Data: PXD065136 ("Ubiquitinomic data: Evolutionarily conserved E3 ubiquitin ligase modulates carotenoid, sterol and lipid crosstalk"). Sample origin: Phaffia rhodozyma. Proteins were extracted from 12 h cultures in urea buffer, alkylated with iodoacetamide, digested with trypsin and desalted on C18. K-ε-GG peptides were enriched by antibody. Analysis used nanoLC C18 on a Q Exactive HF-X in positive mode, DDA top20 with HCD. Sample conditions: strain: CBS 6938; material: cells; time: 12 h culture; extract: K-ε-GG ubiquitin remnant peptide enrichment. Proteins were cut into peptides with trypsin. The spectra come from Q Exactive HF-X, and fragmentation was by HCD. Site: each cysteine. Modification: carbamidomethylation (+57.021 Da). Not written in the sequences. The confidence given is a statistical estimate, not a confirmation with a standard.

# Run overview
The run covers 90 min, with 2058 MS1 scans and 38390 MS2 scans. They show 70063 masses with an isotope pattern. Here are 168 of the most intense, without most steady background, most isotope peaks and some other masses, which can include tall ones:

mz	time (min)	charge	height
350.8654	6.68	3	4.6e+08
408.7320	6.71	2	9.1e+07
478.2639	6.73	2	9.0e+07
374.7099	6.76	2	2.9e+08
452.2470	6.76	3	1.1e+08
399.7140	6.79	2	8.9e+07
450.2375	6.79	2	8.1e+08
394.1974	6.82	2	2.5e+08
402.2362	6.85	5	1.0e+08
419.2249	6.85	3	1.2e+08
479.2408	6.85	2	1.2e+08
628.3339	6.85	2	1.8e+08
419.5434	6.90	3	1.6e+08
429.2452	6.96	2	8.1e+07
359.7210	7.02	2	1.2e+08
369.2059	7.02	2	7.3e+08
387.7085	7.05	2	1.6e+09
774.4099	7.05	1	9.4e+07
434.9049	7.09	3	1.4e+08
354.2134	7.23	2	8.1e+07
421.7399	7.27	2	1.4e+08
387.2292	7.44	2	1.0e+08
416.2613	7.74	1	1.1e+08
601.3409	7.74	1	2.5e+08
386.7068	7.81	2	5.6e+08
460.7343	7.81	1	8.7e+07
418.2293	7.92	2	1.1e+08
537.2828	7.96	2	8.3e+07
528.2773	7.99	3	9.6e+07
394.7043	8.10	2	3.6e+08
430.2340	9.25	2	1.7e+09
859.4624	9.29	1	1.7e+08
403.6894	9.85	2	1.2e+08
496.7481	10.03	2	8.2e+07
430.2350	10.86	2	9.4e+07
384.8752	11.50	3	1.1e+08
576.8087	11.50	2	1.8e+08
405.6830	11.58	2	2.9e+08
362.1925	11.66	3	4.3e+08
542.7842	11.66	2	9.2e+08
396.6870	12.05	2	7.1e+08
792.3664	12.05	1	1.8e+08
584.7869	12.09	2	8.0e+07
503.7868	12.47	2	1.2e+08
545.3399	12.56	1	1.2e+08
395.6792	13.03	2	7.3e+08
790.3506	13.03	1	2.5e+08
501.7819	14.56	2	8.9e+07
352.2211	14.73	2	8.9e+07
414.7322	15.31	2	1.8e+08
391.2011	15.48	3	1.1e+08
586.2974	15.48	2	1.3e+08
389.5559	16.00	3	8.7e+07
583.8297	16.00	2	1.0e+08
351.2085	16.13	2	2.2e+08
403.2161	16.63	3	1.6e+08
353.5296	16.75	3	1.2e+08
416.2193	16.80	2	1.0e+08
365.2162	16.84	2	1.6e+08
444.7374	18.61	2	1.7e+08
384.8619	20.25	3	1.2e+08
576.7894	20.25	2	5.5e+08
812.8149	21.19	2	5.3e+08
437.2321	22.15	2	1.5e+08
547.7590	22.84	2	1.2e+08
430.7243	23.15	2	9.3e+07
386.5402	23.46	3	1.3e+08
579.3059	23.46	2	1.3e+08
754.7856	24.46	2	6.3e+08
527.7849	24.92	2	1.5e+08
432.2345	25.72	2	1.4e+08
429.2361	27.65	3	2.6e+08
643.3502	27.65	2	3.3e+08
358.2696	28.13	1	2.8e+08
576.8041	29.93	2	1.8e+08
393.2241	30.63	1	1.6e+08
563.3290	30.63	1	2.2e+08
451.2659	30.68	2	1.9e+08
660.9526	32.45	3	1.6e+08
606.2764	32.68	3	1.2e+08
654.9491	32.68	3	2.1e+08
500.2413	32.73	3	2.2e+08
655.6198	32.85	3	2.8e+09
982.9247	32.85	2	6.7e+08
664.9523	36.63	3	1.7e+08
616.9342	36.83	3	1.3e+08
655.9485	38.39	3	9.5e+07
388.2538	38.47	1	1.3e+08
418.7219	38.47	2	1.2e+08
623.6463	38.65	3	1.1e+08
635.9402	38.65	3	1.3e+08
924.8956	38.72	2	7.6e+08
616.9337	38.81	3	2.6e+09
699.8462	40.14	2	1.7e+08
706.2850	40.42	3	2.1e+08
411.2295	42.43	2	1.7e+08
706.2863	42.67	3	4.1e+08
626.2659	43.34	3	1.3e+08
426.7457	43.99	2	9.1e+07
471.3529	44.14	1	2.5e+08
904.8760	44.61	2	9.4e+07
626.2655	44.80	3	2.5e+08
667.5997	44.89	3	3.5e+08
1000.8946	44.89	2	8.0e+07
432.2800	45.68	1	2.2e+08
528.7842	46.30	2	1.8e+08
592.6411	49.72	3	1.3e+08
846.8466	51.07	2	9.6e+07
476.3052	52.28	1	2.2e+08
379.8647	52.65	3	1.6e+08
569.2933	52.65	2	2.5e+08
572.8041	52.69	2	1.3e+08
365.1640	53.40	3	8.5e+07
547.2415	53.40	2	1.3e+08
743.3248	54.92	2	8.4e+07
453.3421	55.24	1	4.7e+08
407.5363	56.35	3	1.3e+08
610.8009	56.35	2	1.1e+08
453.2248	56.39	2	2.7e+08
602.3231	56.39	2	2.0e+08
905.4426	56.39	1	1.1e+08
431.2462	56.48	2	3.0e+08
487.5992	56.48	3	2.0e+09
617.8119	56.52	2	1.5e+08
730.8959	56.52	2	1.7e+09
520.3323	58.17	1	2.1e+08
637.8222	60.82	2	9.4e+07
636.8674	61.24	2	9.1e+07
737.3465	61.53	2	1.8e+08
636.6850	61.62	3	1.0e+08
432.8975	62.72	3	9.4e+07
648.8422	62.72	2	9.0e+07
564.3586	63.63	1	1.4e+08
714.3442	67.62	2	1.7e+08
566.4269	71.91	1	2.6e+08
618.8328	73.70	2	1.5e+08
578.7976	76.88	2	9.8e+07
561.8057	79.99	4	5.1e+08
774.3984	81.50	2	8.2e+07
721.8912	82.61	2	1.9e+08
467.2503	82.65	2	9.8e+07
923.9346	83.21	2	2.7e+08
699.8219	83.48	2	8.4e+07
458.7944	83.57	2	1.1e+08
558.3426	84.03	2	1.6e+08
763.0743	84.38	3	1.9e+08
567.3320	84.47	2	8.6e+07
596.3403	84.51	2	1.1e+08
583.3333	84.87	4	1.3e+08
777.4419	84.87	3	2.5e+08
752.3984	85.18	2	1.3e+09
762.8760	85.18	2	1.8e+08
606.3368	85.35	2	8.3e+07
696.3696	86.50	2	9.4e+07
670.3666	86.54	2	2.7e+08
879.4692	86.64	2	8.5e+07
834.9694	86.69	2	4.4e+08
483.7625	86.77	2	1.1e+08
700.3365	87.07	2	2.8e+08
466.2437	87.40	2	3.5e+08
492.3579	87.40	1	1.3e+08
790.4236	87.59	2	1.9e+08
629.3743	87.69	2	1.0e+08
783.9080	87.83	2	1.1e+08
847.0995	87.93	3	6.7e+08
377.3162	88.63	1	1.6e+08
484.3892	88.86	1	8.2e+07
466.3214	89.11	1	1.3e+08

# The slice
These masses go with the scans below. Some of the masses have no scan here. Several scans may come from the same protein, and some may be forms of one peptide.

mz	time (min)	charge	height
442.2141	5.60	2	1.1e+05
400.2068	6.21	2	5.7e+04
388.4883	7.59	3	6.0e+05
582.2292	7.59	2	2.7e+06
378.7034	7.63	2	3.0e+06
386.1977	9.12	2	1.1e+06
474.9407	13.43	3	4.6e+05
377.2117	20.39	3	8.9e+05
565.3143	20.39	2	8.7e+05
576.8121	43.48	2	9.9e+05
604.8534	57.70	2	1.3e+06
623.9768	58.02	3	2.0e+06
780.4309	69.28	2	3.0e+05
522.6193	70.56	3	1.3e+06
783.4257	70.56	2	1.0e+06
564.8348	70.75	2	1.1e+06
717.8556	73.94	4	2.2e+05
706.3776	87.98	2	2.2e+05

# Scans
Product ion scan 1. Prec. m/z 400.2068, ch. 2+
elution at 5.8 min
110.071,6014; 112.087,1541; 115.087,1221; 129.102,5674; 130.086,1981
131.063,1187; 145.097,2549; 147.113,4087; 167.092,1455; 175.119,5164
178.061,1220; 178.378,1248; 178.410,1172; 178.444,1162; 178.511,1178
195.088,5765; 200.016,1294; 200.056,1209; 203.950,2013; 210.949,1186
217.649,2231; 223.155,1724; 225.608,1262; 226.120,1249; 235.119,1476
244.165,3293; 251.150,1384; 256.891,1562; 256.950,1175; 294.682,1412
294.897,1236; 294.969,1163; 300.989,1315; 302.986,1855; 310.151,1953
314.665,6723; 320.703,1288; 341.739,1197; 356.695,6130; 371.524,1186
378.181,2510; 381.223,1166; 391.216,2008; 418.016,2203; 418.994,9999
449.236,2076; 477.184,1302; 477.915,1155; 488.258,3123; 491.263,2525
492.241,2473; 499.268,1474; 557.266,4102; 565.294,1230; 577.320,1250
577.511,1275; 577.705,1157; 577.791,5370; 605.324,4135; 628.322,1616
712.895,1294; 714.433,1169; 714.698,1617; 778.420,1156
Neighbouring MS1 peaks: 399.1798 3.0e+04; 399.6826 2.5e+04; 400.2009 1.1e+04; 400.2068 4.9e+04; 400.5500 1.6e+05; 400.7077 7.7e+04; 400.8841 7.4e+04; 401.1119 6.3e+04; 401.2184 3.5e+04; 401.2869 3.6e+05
Peak identities: no ion series assigned
Best hit: no confident match

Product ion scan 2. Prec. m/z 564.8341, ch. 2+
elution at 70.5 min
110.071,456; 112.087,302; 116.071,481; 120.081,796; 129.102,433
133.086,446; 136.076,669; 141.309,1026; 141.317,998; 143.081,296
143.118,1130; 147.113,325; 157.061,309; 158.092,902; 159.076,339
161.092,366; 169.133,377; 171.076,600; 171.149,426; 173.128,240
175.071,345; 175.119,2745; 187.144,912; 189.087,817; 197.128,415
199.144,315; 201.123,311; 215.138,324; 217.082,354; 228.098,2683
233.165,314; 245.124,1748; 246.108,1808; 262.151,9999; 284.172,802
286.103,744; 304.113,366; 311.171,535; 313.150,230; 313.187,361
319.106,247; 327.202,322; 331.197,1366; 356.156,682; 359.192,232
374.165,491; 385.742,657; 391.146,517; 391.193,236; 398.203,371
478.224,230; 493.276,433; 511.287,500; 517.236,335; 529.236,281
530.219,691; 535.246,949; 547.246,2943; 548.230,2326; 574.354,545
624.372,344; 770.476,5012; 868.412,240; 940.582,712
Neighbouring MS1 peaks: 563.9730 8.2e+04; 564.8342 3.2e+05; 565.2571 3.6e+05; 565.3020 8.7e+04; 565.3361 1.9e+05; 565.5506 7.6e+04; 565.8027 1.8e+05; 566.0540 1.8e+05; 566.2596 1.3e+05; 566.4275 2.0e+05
Peak identities: y1-H2O (129.102) | y1 (147.113) | a2 (161.092) | b2-H2O (171.076) | b2 (189.087) | b3-H2O (228.098) | b3 (246.108) | internal-PVN (311.171) | a4 (331.197) | b4 (359.192) | y7++ (385.742) | internal-PVNS (398.203) | internal-PVNSL (511.287) | y5 (574.354) | internal-PVNSLL (624.372) | y7 (770.476) | y9 (940.582)
Best hit: STGIPVNSLLK
P(correct): 0.99
Other contenders: n/a
Protein: p-loop containing nucleoside triphosphate hydrolase protein (A0A0F7SNF7, Phaffia rhodozyma)

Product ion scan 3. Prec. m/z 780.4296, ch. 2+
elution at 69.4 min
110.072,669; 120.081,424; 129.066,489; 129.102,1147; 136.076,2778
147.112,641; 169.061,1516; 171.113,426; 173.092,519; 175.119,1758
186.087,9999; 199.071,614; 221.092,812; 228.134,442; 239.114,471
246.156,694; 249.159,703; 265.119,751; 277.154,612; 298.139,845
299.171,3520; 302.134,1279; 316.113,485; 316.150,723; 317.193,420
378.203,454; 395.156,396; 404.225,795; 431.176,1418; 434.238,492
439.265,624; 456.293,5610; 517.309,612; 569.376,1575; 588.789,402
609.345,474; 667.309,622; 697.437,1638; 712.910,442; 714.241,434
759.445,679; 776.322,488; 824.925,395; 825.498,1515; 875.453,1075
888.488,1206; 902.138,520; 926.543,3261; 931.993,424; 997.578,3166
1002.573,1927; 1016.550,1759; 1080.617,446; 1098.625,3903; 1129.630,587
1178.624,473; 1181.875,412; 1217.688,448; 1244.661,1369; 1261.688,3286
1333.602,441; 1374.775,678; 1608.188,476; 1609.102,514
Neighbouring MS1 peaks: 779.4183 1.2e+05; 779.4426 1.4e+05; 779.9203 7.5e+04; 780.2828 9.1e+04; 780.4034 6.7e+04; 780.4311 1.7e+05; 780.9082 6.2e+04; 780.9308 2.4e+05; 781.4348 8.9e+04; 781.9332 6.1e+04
Peak identities: immonium Y (136.076) | b2-NH3 (169.061) | internal-TA (173.092) | y1 (175.119) | b2 (186.087) | y2 (246.156) | internal-IY-CO (249.159) | internal-YT (265.119) | internal-IY (277.154) | b3 (299.171) | internal-IYT (378.203) | y4-NH3 (439.265) | y4 (456.293) | y5 (569.376) | y6 (697.437) | y7 (825.498) | y8 (926.543) | y9 (997.578) | y10-H2O (1080.617) | y10 (1098.625) | y11-NH3 (1244.661) | y11 (1261.688) | y12 (1374.775)
Best hit: GQIYTATQQLPLAR
P(correct): 0.99
Other contenders: n/a
Protein: Pre-mrna splicing factor prp1 (A0A0F7SP23, Phaffia rhodozyma)

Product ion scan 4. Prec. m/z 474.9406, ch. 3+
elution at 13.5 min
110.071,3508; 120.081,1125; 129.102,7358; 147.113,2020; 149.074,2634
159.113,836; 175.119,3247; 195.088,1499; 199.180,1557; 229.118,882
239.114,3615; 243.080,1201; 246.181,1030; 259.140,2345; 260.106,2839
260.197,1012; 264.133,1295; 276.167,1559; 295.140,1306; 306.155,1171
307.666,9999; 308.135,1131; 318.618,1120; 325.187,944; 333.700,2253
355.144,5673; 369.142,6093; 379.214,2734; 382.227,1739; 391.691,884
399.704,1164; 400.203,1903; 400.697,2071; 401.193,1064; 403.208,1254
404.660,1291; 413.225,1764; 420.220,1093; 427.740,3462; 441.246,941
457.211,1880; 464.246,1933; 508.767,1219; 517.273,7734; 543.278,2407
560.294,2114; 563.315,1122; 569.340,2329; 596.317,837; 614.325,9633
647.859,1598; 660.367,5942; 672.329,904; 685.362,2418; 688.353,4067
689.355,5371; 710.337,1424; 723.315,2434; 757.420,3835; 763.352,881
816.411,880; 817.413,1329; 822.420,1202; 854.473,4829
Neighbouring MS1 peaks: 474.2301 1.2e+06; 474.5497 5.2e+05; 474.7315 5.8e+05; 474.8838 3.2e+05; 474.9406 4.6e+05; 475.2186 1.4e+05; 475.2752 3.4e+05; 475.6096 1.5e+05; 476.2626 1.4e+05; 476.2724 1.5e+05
Peak identities: y1 (175.119) | y2-NH3 (259.140) | y2 (276.167) | b7-NH3++ (325.187) | b7++ (333.700) | y7++ (379.214) | b8++ (382.227) | y8++ (427.740) | b5 (441.246) | y4 (464.246) | y5 (563.315) | b6 (569.340) | y13++ (647.859) | y6 (660.367) | y7 (757.420) | y8 (854.473)
Best hit: KGPSAKPPPVSTTR
P(correct): 0.99
Other contenders: n/a
Protein: Stress response protein NST1 (A0A0F7STV3, Phaffia rhodozyma)
Likely interfering peptide: MQQFHTR, charge 2, m/z 474.23; its peaks: b2 (260.106) | y3 (413.225) | y4 (560.294) | y5 (688.353) | y6 (816.411)

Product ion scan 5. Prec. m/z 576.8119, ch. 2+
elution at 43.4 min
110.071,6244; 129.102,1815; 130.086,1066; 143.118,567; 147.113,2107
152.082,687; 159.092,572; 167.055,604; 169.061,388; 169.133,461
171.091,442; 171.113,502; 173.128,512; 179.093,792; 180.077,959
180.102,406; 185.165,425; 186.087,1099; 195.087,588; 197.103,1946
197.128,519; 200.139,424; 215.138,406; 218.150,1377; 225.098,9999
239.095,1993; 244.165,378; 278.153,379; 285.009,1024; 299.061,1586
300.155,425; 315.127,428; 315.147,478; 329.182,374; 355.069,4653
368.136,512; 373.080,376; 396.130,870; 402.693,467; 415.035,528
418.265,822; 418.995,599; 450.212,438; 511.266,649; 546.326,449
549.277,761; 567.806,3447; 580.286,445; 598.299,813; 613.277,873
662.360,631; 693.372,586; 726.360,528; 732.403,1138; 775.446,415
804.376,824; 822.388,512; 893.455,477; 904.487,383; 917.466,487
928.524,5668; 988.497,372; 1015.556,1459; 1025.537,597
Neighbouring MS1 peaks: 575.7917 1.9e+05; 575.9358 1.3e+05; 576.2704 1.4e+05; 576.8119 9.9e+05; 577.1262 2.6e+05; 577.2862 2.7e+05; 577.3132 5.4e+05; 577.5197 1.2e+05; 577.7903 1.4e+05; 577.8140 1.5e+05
Peak identities: immonium H (110.071) | y1-H2O (129.102) | y1-NH3 (130.086) | y1 (147.113) | immonium W (159.092) | internal-PV-CO (169.133) | a2 (197.103) | internal-PV (197.128) | y2-H2O (200.139) | y2 (218.150) | b2 (225.098) | internal-WQ (315.147) | internal-QSI (329.182) | b7-H2O++ (402.693) | y4 (418.265) | internal-PVWQ (511.266) | y5 (546.326) | parent-H2O++ (567.806) | internal-PVWQS (598.299) | y6 (732.403) | b7-H2O (804.376) | b7 (822.388) | b8-H2O (917.466) | y8 (928.524) | b9-H2O (988.497) | y9 (1015.556)
Best hit: HSPVWQSIAK
P(correct): 0.99
Other contenders: n/a
Protein: Pre-mrna splicing factor prp1 (A0A0F7SP23, Phaffia rhodozyma)

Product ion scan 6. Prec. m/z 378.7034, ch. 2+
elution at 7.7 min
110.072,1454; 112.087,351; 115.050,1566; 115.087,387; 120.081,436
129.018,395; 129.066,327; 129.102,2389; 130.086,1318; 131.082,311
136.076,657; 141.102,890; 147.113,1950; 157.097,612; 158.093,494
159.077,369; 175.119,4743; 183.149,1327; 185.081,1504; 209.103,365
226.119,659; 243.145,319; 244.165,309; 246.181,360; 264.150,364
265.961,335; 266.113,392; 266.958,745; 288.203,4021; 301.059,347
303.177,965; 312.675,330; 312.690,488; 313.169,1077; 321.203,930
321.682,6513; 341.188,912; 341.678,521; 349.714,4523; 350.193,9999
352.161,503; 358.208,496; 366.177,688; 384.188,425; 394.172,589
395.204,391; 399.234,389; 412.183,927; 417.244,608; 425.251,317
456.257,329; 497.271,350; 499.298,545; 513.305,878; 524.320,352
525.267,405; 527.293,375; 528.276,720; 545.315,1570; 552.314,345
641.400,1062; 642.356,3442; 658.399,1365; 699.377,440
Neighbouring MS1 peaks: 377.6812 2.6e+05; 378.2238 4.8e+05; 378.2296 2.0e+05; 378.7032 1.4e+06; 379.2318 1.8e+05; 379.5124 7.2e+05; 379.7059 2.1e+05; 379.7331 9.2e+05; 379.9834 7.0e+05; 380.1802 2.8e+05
Peak identities: no ion series assigned
Best hit: unknown

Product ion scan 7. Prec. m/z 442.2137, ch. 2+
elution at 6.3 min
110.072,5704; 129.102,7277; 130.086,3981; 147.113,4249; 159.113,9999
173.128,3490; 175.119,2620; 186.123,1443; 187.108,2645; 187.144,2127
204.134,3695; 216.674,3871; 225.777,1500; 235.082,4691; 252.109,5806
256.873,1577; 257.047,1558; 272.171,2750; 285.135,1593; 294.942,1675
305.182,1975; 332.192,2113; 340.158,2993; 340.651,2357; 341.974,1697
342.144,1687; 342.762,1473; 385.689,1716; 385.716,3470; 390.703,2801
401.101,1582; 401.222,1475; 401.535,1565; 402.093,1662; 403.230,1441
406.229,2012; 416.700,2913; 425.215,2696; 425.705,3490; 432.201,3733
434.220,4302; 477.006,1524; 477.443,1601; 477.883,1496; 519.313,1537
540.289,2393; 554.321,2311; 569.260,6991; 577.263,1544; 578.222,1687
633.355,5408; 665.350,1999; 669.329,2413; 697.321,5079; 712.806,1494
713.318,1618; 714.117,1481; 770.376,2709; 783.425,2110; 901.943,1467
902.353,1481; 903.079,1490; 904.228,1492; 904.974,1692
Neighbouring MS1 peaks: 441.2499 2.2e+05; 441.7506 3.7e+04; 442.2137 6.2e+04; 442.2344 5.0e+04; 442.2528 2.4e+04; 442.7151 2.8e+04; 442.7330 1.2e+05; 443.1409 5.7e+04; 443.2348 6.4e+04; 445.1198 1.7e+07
Peak identities: immonium H (110.072) | a2 (159.113) | y1 (175.119) | b2 (187.108) | y2 (272.171) | y4++ (285.135) | y5-NH3++ (340.651) | y3 (432.201) | b4-H2O (434.220) | y4 (569.260) | y5 (697.321)
Best hit: SVQHCPR
P(correct): 0.98
Other contenders: n/a
Protein: Pre-mrna splicing factor prp1 (A0A0F7SP23, Phaffia rhodozyma)
Likely interfering peptide: NHNLTTGK, charge 2, m/z 442.73; its peaks: y1 (147.113) | y2 (204.134) | b2 (252.109) | y3 (305.182) | y4 (406.229) | y5 (519.313) | y6 (633.355)

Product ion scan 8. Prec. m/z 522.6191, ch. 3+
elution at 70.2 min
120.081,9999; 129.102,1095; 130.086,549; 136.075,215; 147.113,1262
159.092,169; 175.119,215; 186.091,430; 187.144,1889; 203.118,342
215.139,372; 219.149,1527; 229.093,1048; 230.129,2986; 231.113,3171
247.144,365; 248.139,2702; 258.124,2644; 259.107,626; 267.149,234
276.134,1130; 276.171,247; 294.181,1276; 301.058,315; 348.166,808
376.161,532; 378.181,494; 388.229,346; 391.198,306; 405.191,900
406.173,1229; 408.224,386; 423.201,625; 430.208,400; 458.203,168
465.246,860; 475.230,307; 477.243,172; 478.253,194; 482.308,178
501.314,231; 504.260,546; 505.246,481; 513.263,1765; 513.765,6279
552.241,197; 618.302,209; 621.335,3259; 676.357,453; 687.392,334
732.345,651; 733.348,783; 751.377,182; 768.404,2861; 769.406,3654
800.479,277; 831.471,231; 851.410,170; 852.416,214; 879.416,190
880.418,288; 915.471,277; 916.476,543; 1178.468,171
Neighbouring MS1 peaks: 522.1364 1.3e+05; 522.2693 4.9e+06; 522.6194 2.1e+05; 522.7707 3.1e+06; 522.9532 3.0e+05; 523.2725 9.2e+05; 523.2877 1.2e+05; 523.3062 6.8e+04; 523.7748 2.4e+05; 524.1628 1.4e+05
Peak identities: immonium W (159.092) | y1 (175.119) | a2 (187.144) | b2 (215.139) | b3-H2O (294.181) | y4 (388.229) | y5 (501.314) | y12++ (676.357) | y6 (687.392) | y7 (800.479)
Best hit: TIPTSHEIWIAAAR
P(correct): 0.90
Other contenders: n/a
Protein: Pre-mrna splicing factor prp1 (A0A0F7SP23, Phaffia rhodozyma)
Likely interfering peptide: QFFVGGNFK, charge 2, m/z 522.27; its peaks: y1 (147.113) | b2 (276.134) | y3 (408.224) | b3 (423.201) | y4 (465.246) | y6 (621.335) | y7 (768.404) | y8 (915.471)

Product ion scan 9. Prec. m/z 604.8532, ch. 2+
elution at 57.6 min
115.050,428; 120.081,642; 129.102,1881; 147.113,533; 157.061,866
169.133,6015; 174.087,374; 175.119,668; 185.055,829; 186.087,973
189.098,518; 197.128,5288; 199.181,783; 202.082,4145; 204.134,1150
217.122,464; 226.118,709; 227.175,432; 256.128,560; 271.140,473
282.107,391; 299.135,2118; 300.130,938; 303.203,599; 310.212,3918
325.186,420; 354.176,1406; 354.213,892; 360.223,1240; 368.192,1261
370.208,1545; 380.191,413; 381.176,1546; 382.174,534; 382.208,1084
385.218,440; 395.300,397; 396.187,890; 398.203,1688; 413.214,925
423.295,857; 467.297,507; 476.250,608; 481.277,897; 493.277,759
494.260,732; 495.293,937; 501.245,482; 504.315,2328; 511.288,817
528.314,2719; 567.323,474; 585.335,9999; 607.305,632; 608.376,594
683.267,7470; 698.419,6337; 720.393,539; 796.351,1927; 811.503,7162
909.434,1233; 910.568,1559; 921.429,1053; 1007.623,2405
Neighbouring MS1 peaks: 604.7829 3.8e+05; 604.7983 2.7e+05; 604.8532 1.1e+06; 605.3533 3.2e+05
Peak identities: y1-H2O (129.102) | y1 (147.113) | internal-PV-CO (169.133) | a2 (174.087) | b2-NH3 (185.055) | internal-PV (197.128) | internal-LL-CO (199.181) | b2 (202.082) | y2 (204.134) | internal-GPA (226.118) | internal-LL (227.175) | a3 (271.140) | b3-NH3 (282.107) | b3 (299.135) | y3 (303.203) | internal-PVL (310.212) | internal-PAGV (325.186) | y4 (360.223) | a4 (370.208) | b4-H2O (380.191) | b4-NH3 (381.176) | internal-PAGVG (382.208) | b4 (398.203) | internal-PVLL (423.295) | b5-H2O (493.277) | b5-NH3 (494.260) | y11++ (504.315) | b5 (511.288) | y6 (528.314) | y7 (585.335) | y8 (698.419) | y9 (811.503) | y10 (910.568) | y11 (1007.623)
Best hit: SNPVLLGPAGVGK
P(correct): 0.99
Other contenders: n/a
Protein: p-loop containing nucleoside triphosphate hydrolase protein (A0A0F7SNF7, Phaffia rhodozyma)

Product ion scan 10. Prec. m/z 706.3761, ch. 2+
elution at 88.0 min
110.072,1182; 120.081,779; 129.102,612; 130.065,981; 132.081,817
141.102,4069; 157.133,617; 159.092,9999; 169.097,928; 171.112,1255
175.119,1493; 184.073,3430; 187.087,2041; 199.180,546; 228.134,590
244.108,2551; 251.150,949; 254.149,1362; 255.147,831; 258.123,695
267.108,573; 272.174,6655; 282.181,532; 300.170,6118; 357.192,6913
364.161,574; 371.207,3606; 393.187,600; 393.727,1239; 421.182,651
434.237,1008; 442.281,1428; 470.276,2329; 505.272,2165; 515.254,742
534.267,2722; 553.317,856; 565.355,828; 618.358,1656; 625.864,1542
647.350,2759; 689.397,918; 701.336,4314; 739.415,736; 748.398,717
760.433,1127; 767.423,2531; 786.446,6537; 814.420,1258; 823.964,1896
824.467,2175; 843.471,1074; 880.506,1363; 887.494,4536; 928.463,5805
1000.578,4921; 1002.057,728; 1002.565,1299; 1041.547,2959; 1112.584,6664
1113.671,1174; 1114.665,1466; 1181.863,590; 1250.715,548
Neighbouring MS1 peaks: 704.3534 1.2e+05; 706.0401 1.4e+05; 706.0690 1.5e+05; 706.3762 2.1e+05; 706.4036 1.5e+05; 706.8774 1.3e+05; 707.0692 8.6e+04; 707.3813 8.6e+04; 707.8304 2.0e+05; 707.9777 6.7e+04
Peak identities: immonium W (159.092) | y1 (175.119) | y2-NH3 (255.147) | y2 (272.174) | b2 (300.170) | b3 (371.207) | y4 (515.254) | y5 (701.336) | y6 (814.420) | y7 (928.463) | y8 (1041.547) | y9 (1112.584)
Best hit: LWAINIWNEPR
P(correct): 0.99
Other contenders: n/a
Protein: Pre-mrna splicing factor prp1 (A0A0F7SP23, Phaffia rhodozyma)

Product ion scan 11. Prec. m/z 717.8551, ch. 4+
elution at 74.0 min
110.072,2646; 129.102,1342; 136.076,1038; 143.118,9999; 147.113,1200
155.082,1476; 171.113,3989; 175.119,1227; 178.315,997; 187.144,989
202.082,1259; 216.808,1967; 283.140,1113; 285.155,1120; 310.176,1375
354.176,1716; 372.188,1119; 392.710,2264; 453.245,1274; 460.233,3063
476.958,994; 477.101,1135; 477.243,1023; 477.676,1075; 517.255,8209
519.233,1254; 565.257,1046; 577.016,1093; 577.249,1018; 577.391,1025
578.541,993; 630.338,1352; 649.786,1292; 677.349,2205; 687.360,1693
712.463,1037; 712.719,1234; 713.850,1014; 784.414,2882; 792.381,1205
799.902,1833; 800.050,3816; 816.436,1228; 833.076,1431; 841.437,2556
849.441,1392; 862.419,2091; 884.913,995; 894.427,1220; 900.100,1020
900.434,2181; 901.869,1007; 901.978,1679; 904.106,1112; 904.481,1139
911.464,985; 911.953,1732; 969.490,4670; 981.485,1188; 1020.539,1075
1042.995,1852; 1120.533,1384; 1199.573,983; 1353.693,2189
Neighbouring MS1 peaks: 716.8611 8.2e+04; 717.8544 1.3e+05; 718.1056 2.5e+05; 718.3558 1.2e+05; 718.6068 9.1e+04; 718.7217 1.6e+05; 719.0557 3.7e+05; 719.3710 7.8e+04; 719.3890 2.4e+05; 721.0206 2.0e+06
Peak identities: immonium H (110.072) | a2 (143.118) | internal-GP (155.082) | b2 (171.113) | y1 (175.119) | internal-NS (202.082) | internal-GAGP (283.140) | b3 (285.155) | b4-H2O (354.176) | b4 (372.188) | y8++ (392.710) | b5-H2O (453.245) | y4 (460.233) | y5 (517.255) | y6 (630.338) | y15++ (677.349) | y7 (687.360) | y8 (784.414) | y26+++ (800.050) | y27+++ (833.076) | y9 (841.437) | b19-H2O++ (884.913) | y29+++ (900.100) | y29+++ isotope (900.434) | y19++ (911.464) | y11 (969.490) | b23++ (1042.995) | y26++ (1199.573) | y15 (1353.693)
Best hit: GLNSVGGGGPHNPFSHPSSIGAGPGIGPMGR
P(correct): 0.90
Other contenders: n/a
Protein: Stress response protein NST1 (A0A0F7STV3, Phaffia rhodozyma)

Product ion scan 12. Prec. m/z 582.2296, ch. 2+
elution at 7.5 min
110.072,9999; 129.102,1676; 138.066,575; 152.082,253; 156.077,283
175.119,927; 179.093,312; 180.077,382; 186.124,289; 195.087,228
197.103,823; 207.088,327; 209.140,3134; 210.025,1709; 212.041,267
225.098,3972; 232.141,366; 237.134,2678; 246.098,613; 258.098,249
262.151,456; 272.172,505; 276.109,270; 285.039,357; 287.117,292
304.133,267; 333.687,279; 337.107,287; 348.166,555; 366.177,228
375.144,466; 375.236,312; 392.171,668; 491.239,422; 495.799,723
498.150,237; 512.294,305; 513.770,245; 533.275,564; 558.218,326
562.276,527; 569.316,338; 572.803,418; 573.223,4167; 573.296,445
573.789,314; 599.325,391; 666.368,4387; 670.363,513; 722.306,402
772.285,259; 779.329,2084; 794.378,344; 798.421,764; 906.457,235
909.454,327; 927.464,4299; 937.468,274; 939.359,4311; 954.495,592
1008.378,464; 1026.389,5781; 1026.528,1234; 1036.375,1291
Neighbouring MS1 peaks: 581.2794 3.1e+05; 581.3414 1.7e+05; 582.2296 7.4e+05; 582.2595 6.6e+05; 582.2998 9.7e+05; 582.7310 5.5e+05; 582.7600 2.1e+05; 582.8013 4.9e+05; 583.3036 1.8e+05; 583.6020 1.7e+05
Peak identities: immonium H (110.072) | y1 (175.119) | a2 (197.103) | b2-H2O (207.088) | b2 (225.098) | y2 (232.141) | y3-NH3 (375.144) | y3 (392.171) | y4 (491.239) | y5 (562.276) | parent-H2O++ (573.223) | y6 (722.306) | b7 (772.285) | y7 (779.329) | y8 (939.359) | y9-H2O (1008.378) | y9 (1026.389)
Best hit: HSCGCAVCGR
P(correct): 0.99
Other contenders: n/a
Protein: Stress response protein NST1 (A0A0F7STV3, Phaffia rhodozyma)

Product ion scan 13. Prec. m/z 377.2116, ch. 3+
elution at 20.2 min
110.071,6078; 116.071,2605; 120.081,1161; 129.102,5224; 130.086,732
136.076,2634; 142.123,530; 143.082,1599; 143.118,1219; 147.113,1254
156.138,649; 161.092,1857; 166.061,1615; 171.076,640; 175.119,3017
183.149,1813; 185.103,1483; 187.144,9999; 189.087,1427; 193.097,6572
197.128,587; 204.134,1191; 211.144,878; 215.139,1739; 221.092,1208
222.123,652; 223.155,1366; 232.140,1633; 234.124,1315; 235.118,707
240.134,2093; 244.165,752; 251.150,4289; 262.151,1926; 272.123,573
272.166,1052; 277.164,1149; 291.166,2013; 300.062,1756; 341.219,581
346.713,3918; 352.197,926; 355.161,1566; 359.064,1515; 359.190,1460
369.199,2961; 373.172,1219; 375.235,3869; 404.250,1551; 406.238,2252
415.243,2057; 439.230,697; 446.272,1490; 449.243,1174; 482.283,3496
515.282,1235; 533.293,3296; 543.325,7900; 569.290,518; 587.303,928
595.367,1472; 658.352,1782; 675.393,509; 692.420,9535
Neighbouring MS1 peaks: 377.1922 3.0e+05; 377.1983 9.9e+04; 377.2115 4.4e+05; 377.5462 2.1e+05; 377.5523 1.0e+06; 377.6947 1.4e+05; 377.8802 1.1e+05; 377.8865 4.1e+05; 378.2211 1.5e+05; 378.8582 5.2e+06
Peak identities: y1 (175.119) | a2 (187.144) | b2-H2O (197.128) | b2 (215.139) | y2 (262.151) | y5++ (272.166) | internal-EKD-H2O (355.161) | b7-H2O++ (369.199) | internal-EKD (373.172) | y3 (375.235) | y4 (446.272) | y8-H2O++ (449.243) | y5 (543.325) | b5-H2O (569.290) | b5 (587.303) | y6 (658.352)
Best hit: TIEKDPALSR
P(correct): 0.99
Other contenders: n/a
Protein: p-loop containing nucleoside triphosphate hydrolase protein (A0A0F7SNF7, Phaffia rhodozyma)
Likely interfering peptide: STLHPILHGR, charge 3, m/z 377.55; its peaks: b2 (189.087) | y2 (232.140) | b4 (439.230) | y4 (482.283) | y5 (595.367) | y6 (692.420)

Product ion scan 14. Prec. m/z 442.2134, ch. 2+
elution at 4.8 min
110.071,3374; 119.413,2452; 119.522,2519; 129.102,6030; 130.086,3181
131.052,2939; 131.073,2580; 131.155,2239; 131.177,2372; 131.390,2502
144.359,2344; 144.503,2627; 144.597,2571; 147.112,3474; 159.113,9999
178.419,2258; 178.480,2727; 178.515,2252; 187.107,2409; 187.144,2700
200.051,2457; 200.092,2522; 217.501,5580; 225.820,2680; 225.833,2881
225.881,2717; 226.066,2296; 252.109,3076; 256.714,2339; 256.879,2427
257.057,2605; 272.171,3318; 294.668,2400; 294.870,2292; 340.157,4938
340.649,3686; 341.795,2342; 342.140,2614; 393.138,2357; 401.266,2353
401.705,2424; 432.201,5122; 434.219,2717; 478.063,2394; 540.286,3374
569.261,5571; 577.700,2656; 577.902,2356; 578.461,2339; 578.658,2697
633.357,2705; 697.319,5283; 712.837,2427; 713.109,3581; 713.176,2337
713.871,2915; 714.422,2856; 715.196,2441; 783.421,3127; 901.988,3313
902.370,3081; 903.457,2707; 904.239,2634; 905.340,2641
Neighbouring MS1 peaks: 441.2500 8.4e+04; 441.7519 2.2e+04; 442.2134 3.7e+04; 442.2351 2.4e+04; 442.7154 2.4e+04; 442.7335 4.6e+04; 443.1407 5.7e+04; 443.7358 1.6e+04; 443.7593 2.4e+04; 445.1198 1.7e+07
The same precursor as scan 7. The peaks in common include that scan's b2, y2, y3, y4 and y5.
Peak identities: immonium H (110.071) | a2 (159.113) | b2 (187.107) | y2 (272.171) | y5-NH3++ (340.649) | y3 (432.201) | b4-H2O (434.219) | y4 (569.261) | y5 (697.319)
Best hit: SVQHCPR
P(correct): 0.98
Other contenders: n/a
Protein: Pre-mrna splicing factor prp1 (A0A0F7SP23, Phaffia rhodozyma)

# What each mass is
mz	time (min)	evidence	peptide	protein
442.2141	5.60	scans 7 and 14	SVQHCPR	Pre-mrna splicing factor prp1 (A0A0F7SP23)
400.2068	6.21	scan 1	unlabelled	-
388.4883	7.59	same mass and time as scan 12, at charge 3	HSCGCAVCGR	Stress response protein NST1 (A0A0F7STV3)
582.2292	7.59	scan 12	HSCGCAVCGR	Stress response protein NST1 (A0A0F7STV3)
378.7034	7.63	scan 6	unlabelled	-
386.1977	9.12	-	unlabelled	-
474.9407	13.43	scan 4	KGPSAKPPPVSTTR	Stress response protein NST1 (A0A0F7STV3)
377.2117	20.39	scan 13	TIEKDPALSR	p-loop containing nucleoside triphosphate hydrolase protein (A0A0F7SNF7)
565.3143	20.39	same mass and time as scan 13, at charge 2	TIEKDPALSR	p-loop containing nucleoside triphosphate hydrolase protein (A0A0F7SNF7)
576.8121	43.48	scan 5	HSPVWQSIAK	Pre-mrna splicing factor prp1 (A0A0F7SP23)
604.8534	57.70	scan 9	SNPVLLGPAGVGK	p-loop containing nucleoside triphosphate hydrolase protein (A0A0F7SNF7)
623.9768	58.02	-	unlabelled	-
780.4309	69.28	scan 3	GQIYTATQQLPLAR	Pre-mrna splicing factor prp1 (A0A0F7SP23)
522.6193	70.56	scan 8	TIPTSHEIWIAAAR	Pre-mrna splicing factor prp1 (A0A0F7SP23)
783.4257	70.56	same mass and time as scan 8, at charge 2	TIPTSHEIWIAAAR	Pre-mrna splicing factor prp1 (A0A0F7SP23)
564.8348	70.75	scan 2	STGIPVNSLLK	p-loop containing nucleoside triphosphate hydrolase protein (A0A0F7SNF7)
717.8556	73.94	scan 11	GLNSVGGGGPHNPFSHPSSIGAGPGIGPMGR	Stress response protein NST1 (A0A0F7STV3)
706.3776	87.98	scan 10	LWAINIWNEPR	Pre-mrna splicing factor prp1 (A0A0F7SP23)

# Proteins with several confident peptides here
- Scans 2, 9 and 13: 3 peptides of p-loop containing nucleoside triphosphate hydrolase protein (A0A0F7SNF7, Phaffia rhodozyma). These scans cover residues 130-142, 251-260 and 477-487 of its 853 residues.
- Scans 3, 5, 7, 8, 10 and 14: 5 peptides of Pre-mrna splicing factor prp1 (A0A0F7SP23, Phaffia rhodozyma). These scans cover residues 438-451, 579-585, 695-708, 792-802 and 887-896 of its 917 residues.
- Scans 4, 11 and 12: 3 peptides of Stress response protein NST1 (A0A0F7STV3, Phaffia rhodozyma). These scans cover residues 654-663, 1209-1222 and 1615-1645 of its 1661 residues.